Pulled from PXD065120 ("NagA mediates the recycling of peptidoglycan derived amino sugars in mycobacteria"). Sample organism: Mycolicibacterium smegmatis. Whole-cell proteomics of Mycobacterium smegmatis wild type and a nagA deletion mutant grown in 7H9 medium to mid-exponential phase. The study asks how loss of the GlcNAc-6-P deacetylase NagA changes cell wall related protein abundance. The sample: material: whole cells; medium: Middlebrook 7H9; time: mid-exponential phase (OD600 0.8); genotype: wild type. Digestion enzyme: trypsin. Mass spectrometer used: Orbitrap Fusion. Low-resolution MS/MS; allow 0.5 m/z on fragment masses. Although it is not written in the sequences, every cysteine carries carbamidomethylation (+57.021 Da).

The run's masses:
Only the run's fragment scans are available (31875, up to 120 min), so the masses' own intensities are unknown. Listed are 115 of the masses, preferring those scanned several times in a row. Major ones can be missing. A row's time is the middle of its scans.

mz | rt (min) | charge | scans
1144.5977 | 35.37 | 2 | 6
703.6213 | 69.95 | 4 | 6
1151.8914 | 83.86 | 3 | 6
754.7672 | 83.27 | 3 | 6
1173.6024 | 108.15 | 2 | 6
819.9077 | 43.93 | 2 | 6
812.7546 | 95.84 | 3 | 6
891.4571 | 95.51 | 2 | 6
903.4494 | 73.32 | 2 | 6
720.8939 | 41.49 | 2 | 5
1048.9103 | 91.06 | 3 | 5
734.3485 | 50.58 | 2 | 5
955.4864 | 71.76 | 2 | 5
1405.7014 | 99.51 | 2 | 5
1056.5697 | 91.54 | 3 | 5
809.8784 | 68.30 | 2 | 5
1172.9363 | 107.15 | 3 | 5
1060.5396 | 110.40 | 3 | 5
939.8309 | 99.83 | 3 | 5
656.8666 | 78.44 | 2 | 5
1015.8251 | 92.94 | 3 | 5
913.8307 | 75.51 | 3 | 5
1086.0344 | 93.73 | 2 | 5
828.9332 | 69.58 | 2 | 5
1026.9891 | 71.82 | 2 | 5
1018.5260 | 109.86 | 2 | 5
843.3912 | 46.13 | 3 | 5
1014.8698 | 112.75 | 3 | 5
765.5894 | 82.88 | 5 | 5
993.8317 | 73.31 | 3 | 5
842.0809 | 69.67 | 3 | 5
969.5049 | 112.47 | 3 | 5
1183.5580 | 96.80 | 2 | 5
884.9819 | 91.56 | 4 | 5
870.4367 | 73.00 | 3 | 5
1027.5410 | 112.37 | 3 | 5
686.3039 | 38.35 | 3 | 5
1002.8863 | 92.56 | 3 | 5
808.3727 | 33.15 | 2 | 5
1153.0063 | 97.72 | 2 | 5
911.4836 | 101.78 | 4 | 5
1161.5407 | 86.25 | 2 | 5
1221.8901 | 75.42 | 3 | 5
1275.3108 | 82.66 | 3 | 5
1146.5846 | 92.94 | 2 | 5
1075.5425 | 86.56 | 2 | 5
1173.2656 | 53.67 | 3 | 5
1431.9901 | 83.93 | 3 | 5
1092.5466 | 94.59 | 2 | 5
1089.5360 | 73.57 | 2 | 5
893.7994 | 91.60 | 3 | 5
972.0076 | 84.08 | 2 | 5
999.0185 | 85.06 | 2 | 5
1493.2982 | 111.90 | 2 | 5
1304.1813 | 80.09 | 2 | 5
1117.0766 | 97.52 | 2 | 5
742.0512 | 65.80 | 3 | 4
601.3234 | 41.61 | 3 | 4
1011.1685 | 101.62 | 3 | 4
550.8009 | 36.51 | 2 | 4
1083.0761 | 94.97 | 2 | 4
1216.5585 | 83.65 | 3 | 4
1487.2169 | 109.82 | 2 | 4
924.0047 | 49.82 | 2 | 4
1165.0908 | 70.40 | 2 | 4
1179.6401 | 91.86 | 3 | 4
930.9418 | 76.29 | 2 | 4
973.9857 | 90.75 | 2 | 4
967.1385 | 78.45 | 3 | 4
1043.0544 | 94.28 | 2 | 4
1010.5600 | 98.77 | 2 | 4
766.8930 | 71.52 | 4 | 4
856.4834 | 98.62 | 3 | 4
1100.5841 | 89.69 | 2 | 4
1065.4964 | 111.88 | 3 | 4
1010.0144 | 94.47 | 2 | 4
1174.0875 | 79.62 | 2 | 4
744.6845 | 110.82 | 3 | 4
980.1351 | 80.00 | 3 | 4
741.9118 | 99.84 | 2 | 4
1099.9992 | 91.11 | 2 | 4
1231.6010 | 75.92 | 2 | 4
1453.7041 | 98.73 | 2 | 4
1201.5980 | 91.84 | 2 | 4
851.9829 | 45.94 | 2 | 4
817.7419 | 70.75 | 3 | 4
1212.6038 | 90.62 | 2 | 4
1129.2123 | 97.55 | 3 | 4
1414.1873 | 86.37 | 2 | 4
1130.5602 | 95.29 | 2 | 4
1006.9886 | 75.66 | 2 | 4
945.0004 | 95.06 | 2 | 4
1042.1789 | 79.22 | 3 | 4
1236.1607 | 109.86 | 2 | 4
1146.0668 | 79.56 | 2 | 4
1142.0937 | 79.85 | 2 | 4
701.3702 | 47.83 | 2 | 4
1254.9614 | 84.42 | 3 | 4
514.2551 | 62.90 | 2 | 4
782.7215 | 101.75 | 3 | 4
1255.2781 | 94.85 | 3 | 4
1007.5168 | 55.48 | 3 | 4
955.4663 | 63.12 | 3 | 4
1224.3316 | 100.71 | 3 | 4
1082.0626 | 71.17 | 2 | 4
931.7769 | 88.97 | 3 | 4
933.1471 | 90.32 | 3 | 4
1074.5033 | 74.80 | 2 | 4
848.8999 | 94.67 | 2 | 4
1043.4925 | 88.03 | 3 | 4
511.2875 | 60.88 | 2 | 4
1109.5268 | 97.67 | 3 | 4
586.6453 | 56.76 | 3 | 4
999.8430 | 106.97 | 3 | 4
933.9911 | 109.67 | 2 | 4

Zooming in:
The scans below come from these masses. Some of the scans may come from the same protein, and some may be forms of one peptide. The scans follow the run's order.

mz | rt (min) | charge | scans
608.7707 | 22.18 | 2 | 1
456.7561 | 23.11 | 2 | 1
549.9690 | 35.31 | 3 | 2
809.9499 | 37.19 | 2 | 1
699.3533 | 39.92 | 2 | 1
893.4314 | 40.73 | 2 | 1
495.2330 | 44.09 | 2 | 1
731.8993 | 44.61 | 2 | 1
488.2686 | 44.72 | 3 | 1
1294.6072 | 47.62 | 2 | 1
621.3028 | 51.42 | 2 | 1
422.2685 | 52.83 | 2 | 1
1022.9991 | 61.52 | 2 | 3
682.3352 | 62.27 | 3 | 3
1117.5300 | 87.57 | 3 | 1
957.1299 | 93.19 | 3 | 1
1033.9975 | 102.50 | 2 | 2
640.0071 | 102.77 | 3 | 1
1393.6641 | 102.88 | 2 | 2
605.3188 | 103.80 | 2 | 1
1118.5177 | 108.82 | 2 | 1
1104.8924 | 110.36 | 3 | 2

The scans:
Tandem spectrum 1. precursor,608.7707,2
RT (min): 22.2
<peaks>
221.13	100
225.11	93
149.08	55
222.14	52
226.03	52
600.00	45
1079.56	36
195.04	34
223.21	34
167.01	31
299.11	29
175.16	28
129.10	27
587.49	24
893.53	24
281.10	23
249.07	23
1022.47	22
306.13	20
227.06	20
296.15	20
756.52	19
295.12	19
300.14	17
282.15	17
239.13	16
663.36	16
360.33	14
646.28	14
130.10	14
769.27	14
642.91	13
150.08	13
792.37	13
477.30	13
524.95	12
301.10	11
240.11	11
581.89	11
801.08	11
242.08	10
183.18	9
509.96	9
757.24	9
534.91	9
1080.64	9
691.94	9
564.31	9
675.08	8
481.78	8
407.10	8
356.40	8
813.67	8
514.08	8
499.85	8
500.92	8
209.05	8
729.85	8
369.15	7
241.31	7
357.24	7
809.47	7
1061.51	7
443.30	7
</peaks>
Marked peaks:
175.16	y1 +R
477.30	y5
239.13	y5^2
663.36	y6 +W
792.37	y7 +E
893.53	y8 +T
1022.47	y9 +E
1079.56	y10 +G
195.04	b2 +HG
646.28	y6-17
1061.51	y10-18
306.13	b3-18
407.10	b4-18
809.47	b7-18
167.01	a2
296.15	a3
600.00	p-18^2
1080.64	y10 M+1
Peptide: HGETEWSASGR (99%)
Source protein: Phosphoglycerate mutase family protein (MSMEG_1926, A0QTQ4)

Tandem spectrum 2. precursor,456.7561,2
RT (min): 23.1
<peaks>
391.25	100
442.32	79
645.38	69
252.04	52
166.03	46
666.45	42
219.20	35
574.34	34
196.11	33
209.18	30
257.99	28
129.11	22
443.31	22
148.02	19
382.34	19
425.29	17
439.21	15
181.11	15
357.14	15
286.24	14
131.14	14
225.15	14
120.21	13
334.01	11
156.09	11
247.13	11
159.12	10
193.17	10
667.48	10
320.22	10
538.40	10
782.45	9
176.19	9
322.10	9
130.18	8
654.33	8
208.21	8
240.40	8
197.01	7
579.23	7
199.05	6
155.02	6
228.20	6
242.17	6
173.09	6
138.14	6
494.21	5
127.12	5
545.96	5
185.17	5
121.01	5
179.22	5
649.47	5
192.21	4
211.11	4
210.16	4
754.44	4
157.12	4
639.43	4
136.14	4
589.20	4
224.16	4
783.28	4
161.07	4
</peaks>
Marked peaks:
442.32	y4
579.23	y5 +H
666.45	y6 +S
247.13	b2 +FV
425.29	y4-17
649.47	y6-17
219.20	a2
334.01	y6^2 or b3
443.31	y4 M+1
667.48	y6 M+1
Peptide: FVSHPGIR (90%)
Source protein: Aldehyde dehydrogenase (MSMEG_2597, A0QVJ6)

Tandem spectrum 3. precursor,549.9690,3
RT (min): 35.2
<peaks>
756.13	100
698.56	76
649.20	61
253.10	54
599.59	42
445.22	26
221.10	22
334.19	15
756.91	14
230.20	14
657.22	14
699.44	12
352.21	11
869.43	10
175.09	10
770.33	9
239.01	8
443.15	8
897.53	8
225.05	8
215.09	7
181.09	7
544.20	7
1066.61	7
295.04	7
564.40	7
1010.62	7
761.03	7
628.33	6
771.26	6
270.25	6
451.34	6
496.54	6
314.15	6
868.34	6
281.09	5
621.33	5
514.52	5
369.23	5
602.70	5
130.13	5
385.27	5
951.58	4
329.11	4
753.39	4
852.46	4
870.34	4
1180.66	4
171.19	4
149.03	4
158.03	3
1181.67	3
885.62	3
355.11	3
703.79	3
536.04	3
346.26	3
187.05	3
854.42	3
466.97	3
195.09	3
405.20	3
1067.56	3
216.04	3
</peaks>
Marked peaks:
175.09	y1 +R
445.22	y5
657.22	y7 +PD
329.11	y7^2
599.59	y12^2
649.20	y13^2 +V
698.56	y14^2 +V
756.13	y15^2 +D
253.10	b2 +HD
352.21	b3 +V
451.34	b4 +V
621.33	b6 +AV
158.03	y1-17
215.09	y2-17
1180.66	y12-17
334.19	b3-18
225.05	a2
1181.67	y12-17 M+1
Peptide: HDVVAVLTRPDAAAGR (99%)
Source protein: Methionyl-tRNA formyltransferase (fmt, A0QWU2)

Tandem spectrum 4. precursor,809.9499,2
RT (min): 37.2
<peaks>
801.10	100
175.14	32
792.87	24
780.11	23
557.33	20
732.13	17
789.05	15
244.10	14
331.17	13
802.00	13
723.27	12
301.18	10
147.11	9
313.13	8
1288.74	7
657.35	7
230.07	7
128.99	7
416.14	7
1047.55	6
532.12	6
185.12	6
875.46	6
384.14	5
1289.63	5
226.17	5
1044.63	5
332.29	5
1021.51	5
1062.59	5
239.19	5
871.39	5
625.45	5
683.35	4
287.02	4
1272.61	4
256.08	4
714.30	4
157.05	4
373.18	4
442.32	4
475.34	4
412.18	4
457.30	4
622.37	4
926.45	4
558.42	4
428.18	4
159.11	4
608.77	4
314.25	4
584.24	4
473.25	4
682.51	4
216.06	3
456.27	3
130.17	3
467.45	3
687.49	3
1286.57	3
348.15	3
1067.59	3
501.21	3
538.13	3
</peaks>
Marked peaks:
175.14	y1 +R
331.17	y2 +R
475.34	y8^2
1062.59	y9 +L
682.51	y11^2 +WD
256.08	b2 +VR
442.32	b3 +W
557.33	b4 +D
1288.74	b11
723.27	b12^2 +R
157.05	y1-18
428.18	y3-18
1044.63	y9-18
239.19	b2-17
801.10	p-18^2
159.11	imm W
558.42	b4 M+1
1289.63	b11 M+1
Peptide: VRWDLPAHVVDRR (99%)
Source protein: Methionyl-tRNA formyltransferase (fmt, A0QWU2)

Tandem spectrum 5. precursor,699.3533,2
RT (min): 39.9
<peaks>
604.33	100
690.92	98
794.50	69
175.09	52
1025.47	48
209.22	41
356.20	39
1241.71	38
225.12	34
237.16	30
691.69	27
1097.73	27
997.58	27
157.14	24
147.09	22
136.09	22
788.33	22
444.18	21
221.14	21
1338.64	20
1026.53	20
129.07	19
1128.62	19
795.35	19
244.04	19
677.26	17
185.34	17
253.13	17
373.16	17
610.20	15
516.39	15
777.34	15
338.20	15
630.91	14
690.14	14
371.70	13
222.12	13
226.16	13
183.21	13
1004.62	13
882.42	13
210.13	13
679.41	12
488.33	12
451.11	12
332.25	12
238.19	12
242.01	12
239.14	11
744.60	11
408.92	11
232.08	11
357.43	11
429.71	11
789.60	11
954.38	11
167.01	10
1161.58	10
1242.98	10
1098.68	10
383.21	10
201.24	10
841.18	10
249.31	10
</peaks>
Marked peaks:
175.09	y1 +R
373.16	y3 +PT
444.18	y4 +A
604.33	y5 +C
882.42	y7 +YD
1128.62	y9 +FV
1241.71	y10 +L
516.39	b4
679.41	b5 +Y
794.50	b6 +D
954.38	b7 +C
1025.47	b8 +A
157.14	y1-18
356.20	y3-17
253.13	b2-17
777.34	b6-17
129.07	a1
488.33	a4
136.09	imm Y
795.35	b6 M+1
1026.53	b8 M+1
Peptide: RLFVYDCAPTR (99%)
Source protein: Peptide deformylase (def, A0QQP8)

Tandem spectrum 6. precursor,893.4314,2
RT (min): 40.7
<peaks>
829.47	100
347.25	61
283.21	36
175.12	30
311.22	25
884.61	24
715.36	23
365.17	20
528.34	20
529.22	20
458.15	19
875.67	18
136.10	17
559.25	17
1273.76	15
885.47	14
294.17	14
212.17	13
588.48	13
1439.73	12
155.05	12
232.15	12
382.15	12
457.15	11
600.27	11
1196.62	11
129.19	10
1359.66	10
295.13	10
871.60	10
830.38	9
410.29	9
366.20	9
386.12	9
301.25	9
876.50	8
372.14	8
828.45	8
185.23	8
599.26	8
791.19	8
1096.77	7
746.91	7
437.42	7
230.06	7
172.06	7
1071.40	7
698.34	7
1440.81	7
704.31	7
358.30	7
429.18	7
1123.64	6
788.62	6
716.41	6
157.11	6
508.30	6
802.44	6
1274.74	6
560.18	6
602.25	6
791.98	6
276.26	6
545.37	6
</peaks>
Marked peaks:
175.12	y1 +R
276.26	y2 +T
347.25	y3 +A
559.25	y5 +PD
715.36	y6 +R
830.38	y7 +D
155.05	b2 +GP
212.17	b3 +G
311.22	b4 +V
410.29	b5 +V
1071.40	b10
1439.73	b13 +RPD
157.11	y1-18
698.34	y6-17
1196.62	y10-17
1359.66	y11-17
294.17	b4-17
283.21	a4
545.37	a6
602.25	a7
884.61	p-18^2
136.10	imm Y
560.18	y5 M+1
716.41	y6 M+1
1440.81	b13 M+1
Peptide: GPGVVYGYYDRPDATR (99%)
Source protein: Long-chain-fatty-acid--CoA ligase FadD13 (MSMEG_4112, A0QZQ6)

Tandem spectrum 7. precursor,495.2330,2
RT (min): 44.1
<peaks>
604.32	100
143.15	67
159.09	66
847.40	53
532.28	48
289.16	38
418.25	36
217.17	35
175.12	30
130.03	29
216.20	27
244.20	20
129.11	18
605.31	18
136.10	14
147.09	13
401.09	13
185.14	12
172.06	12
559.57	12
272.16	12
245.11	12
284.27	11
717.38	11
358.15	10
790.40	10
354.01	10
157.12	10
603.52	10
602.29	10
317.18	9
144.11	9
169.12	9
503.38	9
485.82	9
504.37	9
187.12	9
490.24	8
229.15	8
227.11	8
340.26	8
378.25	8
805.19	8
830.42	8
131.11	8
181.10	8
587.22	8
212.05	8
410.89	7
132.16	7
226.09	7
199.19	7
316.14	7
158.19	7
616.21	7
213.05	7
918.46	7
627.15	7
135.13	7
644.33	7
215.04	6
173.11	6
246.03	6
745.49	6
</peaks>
Marked peaks:
175.12	y1 +R
289.16	y2 +N
418.25	y3 +E
604.32	y4 +W
790.40	y5 +W
847.40	y6 +G
918.46	y7 +A
143.15	b2 +AA
157.12	y1-18
272.16	y2-17
587.22	y4-17
830.42	y6-17
172.06	a3
159.09	imm W
605.31	y4 M+1
Peptide: AAGWWENR (99%)
Source protein: Long-chain-fatty-acid--CoA ligase FadD13 (MSMEG_4112, A0QZQ6)

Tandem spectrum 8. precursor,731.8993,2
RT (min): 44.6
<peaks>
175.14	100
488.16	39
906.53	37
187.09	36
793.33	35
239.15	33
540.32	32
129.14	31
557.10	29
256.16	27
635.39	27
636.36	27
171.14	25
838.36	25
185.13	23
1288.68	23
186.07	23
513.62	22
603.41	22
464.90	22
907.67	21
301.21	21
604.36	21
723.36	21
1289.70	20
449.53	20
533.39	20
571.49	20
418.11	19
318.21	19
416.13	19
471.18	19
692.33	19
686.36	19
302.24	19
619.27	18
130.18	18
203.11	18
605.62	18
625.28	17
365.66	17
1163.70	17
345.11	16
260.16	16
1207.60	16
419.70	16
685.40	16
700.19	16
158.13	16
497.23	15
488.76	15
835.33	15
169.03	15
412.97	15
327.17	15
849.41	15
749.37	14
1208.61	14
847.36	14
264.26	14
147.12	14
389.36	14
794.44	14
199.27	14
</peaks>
Relative to scan 4, the neutral mass is about 156.10 Da lighter. Shared peaks include scan 4's b2, b4, b11 and y1. Shifted by that mass: scan 4's y9 to 906.53 (y8 here).
Marked peaks:
175.14	y1 +R
389.36	y3 +VD
488.16	y4 +V
625.28	y5 +H
793.33	y7 +PA
906.53	y8 +L
1207.60	y10 +WD
256.16	b2 +VR
557.10	b4 +WD
838.36	b7 +LPA
1288.68	b11
158.13	y1-17
471.18	y4-17
239.15	b2-17
540.32	b4-17
749.37	b6-18
794.44	y7 M+1
907.67	y8 M+1
1208.61	y10 M+1
1289.70	b11 M+1
Peptide: VRWDLPAHVVDR (99%)
Source protein: Methionyl-tRNA formyltransferase (fmt, A0QWU2)

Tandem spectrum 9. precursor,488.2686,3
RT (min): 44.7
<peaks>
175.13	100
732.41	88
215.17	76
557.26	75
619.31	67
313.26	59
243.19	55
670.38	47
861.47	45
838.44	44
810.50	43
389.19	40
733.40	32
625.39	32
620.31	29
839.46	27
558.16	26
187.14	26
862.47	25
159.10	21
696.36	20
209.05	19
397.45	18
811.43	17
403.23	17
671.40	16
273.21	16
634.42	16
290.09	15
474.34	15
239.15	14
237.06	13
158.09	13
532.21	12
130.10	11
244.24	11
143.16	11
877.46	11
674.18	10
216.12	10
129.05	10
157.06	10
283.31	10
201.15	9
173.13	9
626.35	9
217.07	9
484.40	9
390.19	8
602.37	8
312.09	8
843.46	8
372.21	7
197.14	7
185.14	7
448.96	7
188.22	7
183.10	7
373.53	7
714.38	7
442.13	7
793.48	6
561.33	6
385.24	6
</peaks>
Same neutral mass as scan 8, in a different charge state and at about the same time. Recurring here: that scan's b4, b7, y1, y3, y5 and y7.
Marked peaks:
175.13	y1 +R
290.09	y2 +D
389.19	y3 +V
625.39	y5 +HV
313.26	y5^2
696.36	y6 +A
793.48	y7 +P
397.45	y7^2
442.13	b3 +VRW
557.26	b4 +D
670.38	b5 +L
838.44	b7 +PA
157.06	y1-18
158.09	y1-17
372.21	y3-17
239.15	b2-17
159.10	imm W
390.19	y3 M+1
558.16	b4 M+1
626.35	y5 M+1
671.40	b5 M+1
839.46	b7 M+1
Peptide: VRWDLPAHVVDR (99%)
Source protein: Methionyl-tRNA formyltransferase (fmt, A0QWU2)

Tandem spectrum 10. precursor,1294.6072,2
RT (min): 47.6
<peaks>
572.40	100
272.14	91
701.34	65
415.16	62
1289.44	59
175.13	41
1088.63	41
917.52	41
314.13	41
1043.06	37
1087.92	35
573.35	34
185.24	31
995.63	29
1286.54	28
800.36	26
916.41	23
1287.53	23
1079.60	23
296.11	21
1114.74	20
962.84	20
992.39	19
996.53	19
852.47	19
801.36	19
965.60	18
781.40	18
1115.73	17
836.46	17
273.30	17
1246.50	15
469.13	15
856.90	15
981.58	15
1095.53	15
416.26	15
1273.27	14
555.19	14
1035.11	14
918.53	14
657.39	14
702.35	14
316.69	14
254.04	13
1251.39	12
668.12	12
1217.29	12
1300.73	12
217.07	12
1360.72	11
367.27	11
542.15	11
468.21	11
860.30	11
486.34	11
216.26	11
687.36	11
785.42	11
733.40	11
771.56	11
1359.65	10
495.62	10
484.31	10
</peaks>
Marked peaks:
175.13	y1 +R
486.34	y4 +TPL
800.36	y7 +EAN
468.21	y4-18
469.13	y4-17
367.27	y3-18 or b4-18
Peptide: APDTESTAGGSQVQESTAAEANTPLR (60%); or SAVVSGSSRMSCVARSGGAGGGACGFR (10%)
Another sequence also explains some of the peaks.
Source protein: DUF8129 domain-containing protein (MSMEI_5197, I7GDX8), if the peptide is right

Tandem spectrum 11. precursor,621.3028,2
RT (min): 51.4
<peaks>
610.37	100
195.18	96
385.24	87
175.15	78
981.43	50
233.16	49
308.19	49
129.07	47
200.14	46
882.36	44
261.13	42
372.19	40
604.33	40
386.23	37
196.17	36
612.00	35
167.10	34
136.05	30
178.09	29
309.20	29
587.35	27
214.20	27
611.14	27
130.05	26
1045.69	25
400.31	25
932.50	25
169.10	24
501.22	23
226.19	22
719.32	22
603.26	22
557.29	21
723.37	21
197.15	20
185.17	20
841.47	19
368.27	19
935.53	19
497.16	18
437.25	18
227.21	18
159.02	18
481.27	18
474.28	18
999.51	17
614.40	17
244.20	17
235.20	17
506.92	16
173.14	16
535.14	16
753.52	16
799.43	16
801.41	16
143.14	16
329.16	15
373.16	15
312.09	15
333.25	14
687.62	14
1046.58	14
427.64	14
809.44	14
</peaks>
Relative to scan 5, the neutral mass is about 156.10 Da lighter. Shared peaks include that scan's y1, y3, y5 and y7.
Marked peaks:
175.15	y1 +R
373.16	y3 +PT
604.33	y5 +CA
719.32	y6 +D
882.36	y7 +Y
981.43	y8 +V
261.13	b2 +LF
233.16	a2
612.00	p-18^2
136.05	imm Y
Peptide: LFVYDCAPTR (99%)
Source protein: Peptide deformylase (def, A0QQP8)

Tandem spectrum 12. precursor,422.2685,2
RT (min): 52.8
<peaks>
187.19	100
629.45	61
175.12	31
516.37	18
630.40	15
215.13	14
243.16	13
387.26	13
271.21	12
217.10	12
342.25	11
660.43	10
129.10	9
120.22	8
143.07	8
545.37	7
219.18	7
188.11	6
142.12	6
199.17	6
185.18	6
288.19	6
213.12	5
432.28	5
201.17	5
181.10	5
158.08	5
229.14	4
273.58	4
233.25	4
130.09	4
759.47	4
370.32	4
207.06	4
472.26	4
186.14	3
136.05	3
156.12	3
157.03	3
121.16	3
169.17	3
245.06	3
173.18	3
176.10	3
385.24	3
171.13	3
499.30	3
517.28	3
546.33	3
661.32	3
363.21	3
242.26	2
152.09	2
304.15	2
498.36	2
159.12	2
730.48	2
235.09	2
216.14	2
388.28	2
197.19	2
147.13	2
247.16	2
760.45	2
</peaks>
Marked peaks:
175.12	y1 +R
288.19	y2 +I
387.26	y3 +V
516.37	y4 +E
629.45	y5 +L
215.13	b2 +TI
158.08	y1-17
271.21	y2-17
498.36	y4-18
499.30	y4-17
197.19	b2-18
187.19	a2
388.28	y3 M+1
517.28	y4 M+1
630.40	y5 M+1
Peptide: TILEVIR (99%)
Source protein: LexA repressor (lexA, A0QVY5)

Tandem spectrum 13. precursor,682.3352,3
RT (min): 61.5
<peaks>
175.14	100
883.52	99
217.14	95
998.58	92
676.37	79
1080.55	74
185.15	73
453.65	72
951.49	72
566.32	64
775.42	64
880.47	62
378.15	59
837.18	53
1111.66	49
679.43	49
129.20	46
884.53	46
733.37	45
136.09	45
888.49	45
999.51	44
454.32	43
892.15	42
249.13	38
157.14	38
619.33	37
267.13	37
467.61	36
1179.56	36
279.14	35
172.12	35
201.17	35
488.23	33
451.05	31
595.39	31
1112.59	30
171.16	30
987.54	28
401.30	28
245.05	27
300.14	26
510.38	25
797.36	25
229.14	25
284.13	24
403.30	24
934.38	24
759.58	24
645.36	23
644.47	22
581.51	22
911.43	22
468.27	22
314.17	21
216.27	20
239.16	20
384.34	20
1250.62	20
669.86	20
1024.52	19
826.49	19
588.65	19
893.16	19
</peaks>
Marked peaks:
175.14	y1 +R
403.30	y3 +LD
566.32	y4 +Y
679.43	y5 +L
826.49	y6 +F
883.52	y7 +G
998.58	y8 +D
1111.66	y9 +L
837.18	y14^2
245.05	b2 +ML
510.38	b4 +QH
797.36	b7 +ETG
934.38	b8 +H
467.61	b8^2
157.14	y1-18
644.47	y11-18^2
759.58	y13-18^2
217.14	a2
676.37	p-18^3
136.09	imm Y
884.53	y7 M+1
999.51	y8 M+1
1112.59	y9 M+1
Peptide: MLQHETGHLDGFLYLDR (99%)
Source protein: Peptide deformylase (def, A0QQP8)

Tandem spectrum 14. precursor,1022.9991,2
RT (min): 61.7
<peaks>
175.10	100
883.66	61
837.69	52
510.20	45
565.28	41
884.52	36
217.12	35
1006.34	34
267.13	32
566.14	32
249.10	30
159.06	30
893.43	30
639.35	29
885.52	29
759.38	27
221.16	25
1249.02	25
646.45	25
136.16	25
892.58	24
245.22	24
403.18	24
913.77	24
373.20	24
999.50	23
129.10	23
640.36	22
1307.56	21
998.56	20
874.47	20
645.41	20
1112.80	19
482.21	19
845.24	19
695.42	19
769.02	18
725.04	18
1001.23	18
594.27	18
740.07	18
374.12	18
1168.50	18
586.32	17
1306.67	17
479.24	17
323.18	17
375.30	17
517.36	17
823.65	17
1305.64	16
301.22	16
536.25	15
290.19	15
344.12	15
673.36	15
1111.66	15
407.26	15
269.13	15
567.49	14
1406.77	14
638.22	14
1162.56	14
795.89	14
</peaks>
Same neutral mass as scan 13, at another charge and at about the same time. The peaks in common include that scan's b2, b4, y1, y3, y7, y8 and y9.
Marked peaks:
175.10	y1 +R
290.19	y2 +D
403.18	y3 +L
883.66	y7
998.56	y8 +D
1111.66	y9 +L
1305.64	y11 +GH
1406.77	y12 +T
245.22	b2 +ML
373.20	b3 +Q
510.20	b4 +H
639.35	b5 +E
1162.56	b10
217.12	a2
482.21	a4
136.16	imm Y
884.52	y7 M+1
Peptide: MLQHETGHLDGFLYLDR (99%)
Source protein: Peptide deformylase (def, A0QQP8)

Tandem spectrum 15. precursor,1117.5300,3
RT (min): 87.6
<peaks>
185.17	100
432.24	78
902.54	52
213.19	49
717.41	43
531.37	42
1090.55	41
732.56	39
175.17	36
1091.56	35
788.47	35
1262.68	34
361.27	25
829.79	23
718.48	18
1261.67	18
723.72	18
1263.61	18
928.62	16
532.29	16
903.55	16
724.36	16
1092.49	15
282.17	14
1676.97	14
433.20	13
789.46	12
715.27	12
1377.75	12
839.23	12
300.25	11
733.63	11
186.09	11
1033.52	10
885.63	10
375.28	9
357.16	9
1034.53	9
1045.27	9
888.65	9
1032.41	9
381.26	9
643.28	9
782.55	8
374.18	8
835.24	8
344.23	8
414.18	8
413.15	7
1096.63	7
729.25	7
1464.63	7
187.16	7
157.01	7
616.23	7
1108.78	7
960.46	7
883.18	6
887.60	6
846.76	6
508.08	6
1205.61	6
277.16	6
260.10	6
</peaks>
Marked peaks:
175.17	y1 +R
717.41	y7
1676.97	y15
839.23	y15^2
213.19	b4^2
888.65	b7 +RFC
724.36	b12^2
885.63	y9-18
1033.52	y10-17
300.25	a3
718.48	y7 M+1
Peptide: MPVPRFCEDAEDVAGQQLWAFSVSPGLGMR (60%)
Source protein: Uncharacterized protein (MSMEG_2158, A0QUC6), if the peptide is right

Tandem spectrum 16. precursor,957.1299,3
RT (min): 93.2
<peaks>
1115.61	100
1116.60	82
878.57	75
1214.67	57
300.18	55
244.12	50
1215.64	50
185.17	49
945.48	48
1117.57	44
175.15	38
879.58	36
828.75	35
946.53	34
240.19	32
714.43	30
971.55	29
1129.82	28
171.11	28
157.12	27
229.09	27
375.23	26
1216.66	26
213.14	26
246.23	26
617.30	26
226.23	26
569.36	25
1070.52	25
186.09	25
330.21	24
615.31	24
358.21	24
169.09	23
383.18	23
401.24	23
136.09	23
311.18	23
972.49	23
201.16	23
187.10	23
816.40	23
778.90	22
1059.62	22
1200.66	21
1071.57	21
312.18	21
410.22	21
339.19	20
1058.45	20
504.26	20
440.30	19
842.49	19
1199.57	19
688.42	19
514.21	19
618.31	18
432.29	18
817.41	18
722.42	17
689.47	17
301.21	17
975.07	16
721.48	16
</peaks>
Marked peaks:
175.15	y1 +R
246.23	y2 +A
375.23	y3 +E
504.26	y4 +E
617.30	y5 +L
688.42	y6 +A
816.40	y7 +Q
945.48	y8 +E
1058.45	y9 +I
1115.61	y10 +G
1214.67	y11 +V
615.31	b5
842.49	b7 +VQ
971.55	b8 +E
1070.52	b9 +V
721.48	b13^2
157.12	y1-18
714.43	b6 or y13^2
136.09	imm Y
946.53	y8 M+1
972.49	b8 M+1
1071.57	b9 M+1
1116.60	y10 M+1
1215.64	y11 M+1
Peptide: AYGWHVQEVQGGENVVGIEQALEEAR selected as M+1 (90%)
Source protein: Transketolase (tkt, A0QWY0)

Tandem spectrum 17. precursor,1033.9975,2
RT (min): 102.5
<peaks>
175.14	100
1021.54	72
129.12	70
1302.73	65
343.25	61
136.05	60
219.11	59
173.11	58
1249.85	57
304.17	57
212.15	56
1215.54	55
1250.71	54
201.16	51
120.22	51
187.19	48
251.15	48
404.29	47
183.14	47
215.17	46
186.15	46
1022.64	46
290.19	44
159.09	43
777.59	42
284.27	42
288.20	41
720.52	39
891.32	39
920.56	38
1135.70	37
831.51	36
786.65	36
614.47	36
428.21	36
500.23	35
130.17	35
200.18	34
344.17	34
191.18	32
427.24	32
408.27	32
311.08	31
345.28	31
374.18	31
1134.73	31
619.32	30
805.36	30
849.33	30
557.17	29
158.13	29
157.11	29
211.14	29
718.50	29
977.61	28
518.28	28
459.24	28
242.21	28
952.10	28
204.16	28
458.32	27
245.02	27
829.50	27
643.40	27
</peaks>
Marked peaks:
619.32	y5
720.52	y6 +T
920.56	y8 +SL
1021.54	y9 +T
1134.73	y10 +I
1249.85	y11 +D
718.50	y12^2 +W
500.23	b5-18
557.17	b6-18
157.11	b2-18 or y1-18
158.13	y1-17 or b2-17
175.14	y1 or b2
288.20	y2 or b3
518.28	b5 or y4
159.09	imm W
1022.64	y9 M+1
1250.71	y11 M+1
Peptide: SSLDDGGWDITSLTTETIR (99%)
Source protein: Transferase (MSMEI_2967, I7G8A2)

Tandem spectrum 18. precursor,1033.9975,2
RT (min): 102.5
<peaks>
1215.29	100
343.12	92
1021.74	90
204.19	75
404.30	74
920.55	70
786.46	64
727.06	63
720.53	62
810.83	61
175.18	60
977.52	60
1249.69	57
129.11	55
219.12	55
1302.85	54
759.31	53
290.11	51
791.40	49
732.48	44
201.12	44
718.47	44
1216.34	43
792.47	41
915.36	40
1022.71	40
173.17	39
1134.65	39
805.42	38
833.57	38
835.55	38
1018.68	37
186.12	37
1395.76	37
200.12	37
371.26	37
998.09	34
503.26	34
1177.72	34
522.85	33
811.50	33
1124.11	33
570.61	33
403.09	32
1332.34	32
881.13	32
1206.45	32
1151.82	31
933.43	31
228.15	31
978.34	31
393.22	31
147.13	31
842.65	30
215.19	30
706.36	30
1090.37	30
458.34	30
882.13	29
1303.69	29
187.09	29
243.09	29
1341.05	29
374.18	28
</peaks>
The same precursor as scan 17 and at about the same time. Shared peaks include that scan's y6, y8, y9, y10, y11 and y12^2.
Marked peaks:
720.53	y6
833.57	y7 +L
920.55	y8 +S
1021.74	y9 +T
1134.65	y10 +I
1249.69	y11 +D
718.47	y12^2 +W
933.43	b9
147.13	a2
175.18	y1 or b2
1022.71	y9 M+1
Peptide: SSLDDGGWDITSLTTETIR (99%)
Source protein: Transferase (MSMEI_2967, I7G8A2)

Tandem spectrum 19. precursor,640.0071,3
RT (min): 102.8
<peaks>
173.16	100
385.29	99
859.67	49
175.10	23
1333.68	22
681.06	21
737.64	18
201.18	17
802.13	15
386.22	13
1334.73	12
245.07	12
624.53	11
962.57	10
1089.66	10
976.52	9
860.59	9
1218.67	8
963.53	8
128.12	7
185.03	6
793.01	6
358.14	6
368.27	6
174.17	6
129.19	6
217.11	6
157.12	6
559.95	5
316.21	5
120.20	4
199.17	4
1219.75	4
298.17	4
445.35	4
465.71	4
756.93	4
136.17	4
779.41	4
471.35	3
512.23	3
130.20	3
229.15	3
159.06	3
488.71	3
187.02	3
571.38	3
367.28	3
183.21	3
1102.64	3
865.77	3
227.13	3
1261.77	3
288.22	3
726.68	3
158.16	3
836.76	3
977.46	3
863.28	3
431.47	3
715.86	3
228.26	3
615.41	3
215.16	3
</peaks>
Marked peaks:
175.10	y1 +R
385.29	y3 +PL
571.38	y5 +AD
962.57	y8 +PFF
559.95	y9^2 +R
624.53	y10^2 +E
681.06	y11^2 +L
737.64	y12^2 +L
802.13	y13^2 +E
859.67	y14^2 +D
201.18	b2 +SI
316.21	b3 +D
445.35	b4 +E
157.12	y1-18
367.28	y3-18
183.21	b2-18
298.17	b3-18
173.16	a2
120.20	imm F
386.22	y3 M+1
963.53	y8 M+1
Peptide: SIDELLERPFFADPLR (99%)
Source protein: Lipid transfer protein or keto acyl-CoA thiolase Ltp4 (MSMEI_5762, I7GF46)

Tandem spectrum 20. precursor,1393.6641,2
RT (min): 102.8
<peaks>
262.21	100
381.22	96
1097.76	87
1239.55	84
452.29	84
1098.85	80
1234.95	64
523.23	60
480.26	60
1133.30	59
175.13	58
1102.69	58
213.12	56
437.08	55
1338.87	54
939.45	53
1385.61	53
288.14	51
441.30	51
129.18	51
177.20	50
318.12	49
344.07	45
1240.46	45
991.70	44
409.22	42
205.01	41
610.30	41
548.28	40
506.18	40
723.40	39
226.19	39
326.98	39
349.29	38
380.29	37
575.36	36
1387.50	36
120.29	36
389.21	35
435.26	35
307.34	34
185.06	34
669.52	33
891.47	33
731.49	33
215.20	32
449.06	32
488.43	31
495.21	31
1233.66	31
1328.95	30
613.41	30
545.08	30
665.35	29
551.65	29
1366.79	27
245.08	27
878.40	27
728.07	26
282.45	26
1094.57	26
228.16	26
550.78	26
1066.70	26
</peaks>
Marked peaks:
175.13	y1 +R
523.23	y5
610.30	y6 +S
723.40	y7 +I
939.45	y9 +SE
1239.55	y11 +HY
991.70	y19^2
1097.76	y21^2 +PD
1133.30	y22^2 +A
205.01	b2 +GF
262.21	b3 +G
409.22	b4 +F
245.08	b3-17
177.20	a2
381.22	a4
891.47	a10
1240.46	y11 M+1
Peptide: GFGFIAPDGGAPDVFVHYSEISGSGFR (99%)
Source protein: Probable cold shock protein A (MSMEG_0559, A0QPY2)

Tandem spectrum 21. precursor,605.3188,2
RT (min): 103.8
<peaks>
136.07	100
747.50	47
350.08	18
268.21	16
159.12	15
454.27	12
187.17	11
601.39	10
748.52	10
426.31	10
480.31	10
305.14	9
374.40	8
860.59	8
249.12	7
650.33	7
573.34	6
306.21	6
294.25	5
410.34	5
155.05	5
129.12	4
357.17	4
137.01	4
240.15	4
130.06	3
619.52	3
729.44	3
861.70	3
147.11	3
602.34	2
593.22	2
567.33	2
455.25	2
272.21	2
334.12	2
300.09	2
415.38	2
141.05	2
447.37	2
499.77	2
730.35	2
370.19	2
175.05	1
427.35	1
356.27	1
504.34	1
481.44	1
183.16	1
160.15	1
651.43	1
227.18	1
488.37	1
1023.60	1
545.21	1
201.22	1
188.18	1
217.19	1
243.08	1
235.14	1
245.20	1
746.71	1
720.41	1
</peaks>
Marked peaks:
147.11	y1 +K
294.25	y2 +F
480.31	y3 +W
650.33	y5 +GL
747.50	y6 +P
374.40	y6^2
860.59	y7 +L
187.17	b2 +DA
350.08	b3 +Y
129.12	y1-18
729.44	y6-18
136.07	imm Y
481.44	y3 M+1
651.43	y5 M+1
748.52	y6 M+1
861.70	y7 M+1
Peptide: DAYLPGLWFK (99%)
Source protein: Long-chain-fatty-acid--CoA ligase FadD13 (MSMEG_4112, A0QZQ6)

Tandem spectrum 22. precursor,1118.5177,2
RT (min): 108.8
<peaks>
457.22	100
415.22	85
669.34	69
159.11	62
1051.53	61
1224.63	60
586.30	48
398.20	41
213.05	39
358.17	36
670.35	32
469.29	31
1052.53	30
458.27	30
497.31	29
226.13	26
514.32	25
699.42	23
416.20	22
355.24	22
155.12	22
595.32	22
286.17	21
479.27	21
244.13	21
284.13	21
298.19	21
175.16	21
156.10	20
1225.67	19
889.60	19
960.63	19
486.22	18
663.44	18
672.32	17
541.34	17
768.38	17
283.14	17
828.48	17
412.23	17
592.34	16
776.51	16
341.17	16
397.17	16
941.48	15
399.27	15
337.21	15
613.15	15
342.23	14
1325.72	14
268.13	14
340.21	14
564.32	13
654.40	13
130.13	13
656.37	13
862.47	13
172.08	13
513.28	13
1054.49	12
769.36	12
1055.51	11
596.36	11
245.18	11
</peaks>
Marked peaks:
156.10	y1 +H
213.05	y2 +G
457.22	y4 +PF
669.34	y6 +PD
768.38	y7 +V
1051.53	y10 +PGE
172.08	b2 +NG
358.17	b3 +W
415.22	b4 +G
514.32	b5 +V
1054.49	b10
155.12	b2-17
340.21	b3-18
341.17	b3-17
397.17	b4-18
398.20	b4-17
497.31	b5-17
486.22	a5
159.11	imm W
399.27	b4-17 M+1
416.20	b4 M+1
458.27	y4 M+1
670.35	y6 M+1
1052.53	y10 M+1
Peptide: NGWGVPGLSWMPGEVPDPFGH (99%)
Source protein: Peptide deformylase (def, A0QQP8)

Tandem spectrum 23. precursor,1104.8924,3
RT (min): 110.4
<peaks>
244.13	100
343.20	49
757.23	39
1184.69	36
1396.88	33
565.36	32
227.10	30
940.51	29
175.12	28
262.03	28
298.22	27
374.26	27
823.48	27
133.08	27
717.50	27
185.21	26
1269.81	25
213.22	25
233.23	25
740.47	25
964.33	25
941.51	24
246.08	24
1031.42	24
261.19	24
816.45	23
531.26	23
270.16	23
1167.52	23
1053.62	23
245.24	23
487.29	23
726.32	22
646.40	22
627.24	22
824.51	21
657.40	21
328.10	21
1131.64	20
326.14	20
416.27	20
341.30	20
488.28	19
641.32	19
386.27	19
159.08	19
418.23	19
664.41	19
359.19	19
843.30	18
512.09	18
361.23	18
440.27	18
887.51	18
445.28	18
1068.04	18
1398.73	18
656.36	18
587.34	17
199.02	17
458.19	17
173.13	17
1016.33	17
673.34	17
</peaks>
Marked peaks:
175.12	y1 +R
246.08	y2 +A
416.27	y4 +AV
531.26	y5 +D
646.40	y6 +D
816.45	y8 +AV
887.51	y9 +A
1016.33	y10 +E
1131.64	y11 +D
173.13	b2 +TA
673.34	b6
656.36	b6-17
1167.52	b11-18
Peptide: TACQVINPATEQVLTTVELLDEAAVDDAVAR (90%)
Source protein: Aldehyde dehydrogenase (MSMEG_2597, A0QVJ6)

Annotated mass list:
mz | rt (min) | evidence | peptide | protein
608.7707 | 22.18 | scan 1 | HGETEWSASGR | Phosphoglycerate mutase family protein (A0QTQ4)
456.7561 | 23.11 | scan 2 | FVSHPGIR | Aldehyde dehydrogenase (A0QVJ6)
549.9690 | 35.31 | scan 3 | HDVVAVLTRPDAAAGR | fmt
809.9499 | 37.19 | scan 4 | VRWDLPAHVVDRR | fmt
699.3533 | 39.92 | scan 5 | RLFVYDCAPTR | def
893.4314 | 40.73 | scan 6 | GPGVVYGYYDRPDATR | Long-chain-fatty-acid--CoA ligase FadD13 (A0QZQ6)
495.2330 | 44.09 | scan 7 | AAGWWENR | Long-chain-fatty-acid--CoA ligase FadD13 (A0QZQ6)
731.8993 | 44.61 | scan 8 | VRWDLPAHVVDR | fmt
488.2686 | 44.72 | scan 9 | VRWDLPAHVVDR | fmt
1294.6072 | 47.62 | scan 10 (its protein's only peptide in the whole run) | APDTESTAGGSQVQESTAAEANTPLR (uncertain) | DUF8129 domain-containing protein (I7GDX8), if the peptide is right (rests on one peptide)
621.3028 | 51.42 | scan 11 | LFVYDCAPTR | def
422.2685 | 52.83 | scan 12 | TILEVIR | lexA
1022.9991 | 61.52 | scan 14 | MLQHETGHLDGFLYLDR | def
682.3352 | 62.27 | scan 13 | MLQHETGHLDGFLYLDR | def
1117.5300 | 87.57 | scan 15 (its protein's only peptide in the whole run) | MPVPRFCEDAEDVAGQQLWAFSVSPGLGMR (uncertain) | Uncharacterized protein (A0QUC6), if the peptide is right (rests on one peptide)
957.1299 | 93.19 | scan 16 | AYGWHVQEVQGGENVVGIEQALEEAR selected as M+1 | tkt
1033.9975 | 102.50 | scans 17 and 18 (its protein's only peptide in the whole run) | SSLDDGGWDITSLTTETIR | Transferase (I7G8A2) (rests on one peptide)
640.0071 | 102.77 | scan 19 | SIDELLERPFFADPLR | Lipid transfer protein or keto acyl-CoA thiolase Ltp4 (I7GF46)
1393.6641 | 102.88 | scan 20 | GFGFIAPDGGAPDVFVHYSEISGSGFR | Probable cold shock protein A (A0QPY2)
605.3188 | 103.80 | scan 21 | DAYLPGLWFK | Long-chain-fatty-acid--CoA ligase FadD13 (A0QZQ6)
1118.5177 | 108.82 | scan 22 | NGWGVPGLSWMPGEVPDPFGH | def
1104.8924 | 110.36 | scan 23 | TACQVINPATEQVLTTVELLDEAAVDDAVAR | Aldehyde dehydrogenase (A0QVJ6)

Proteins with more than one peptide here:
- Scans 2 and 23: 2 peptides of Aldehyde dehydrogenase (MSMEG_2597, A0QVJ6). These scans cover residues 2-32 and 194-201 of its 451 residues.
- Scans 3, 4, 8 and 9: 3 peptides of Methionyl-tRNA formyltransferase (fmt, A0QWU2). These scans cover residues 25-40 and 212-224 of its 312 residues.
- Scans 5, 11, 13, 14 and 22: 4 peptides of Peptide deformylase (def, A0QQP8). These scans cover residues 62-72, 145-161 and 177-197 of its 197 residues.
- Scans 6, 7 and 21: 3 peptides of Long-chain-fatty-acid--CoA ligase FadD13 (MSMEG_4112, A0QZQ6). These scans cover residues 30-37 and 408-433 of its 555 residues.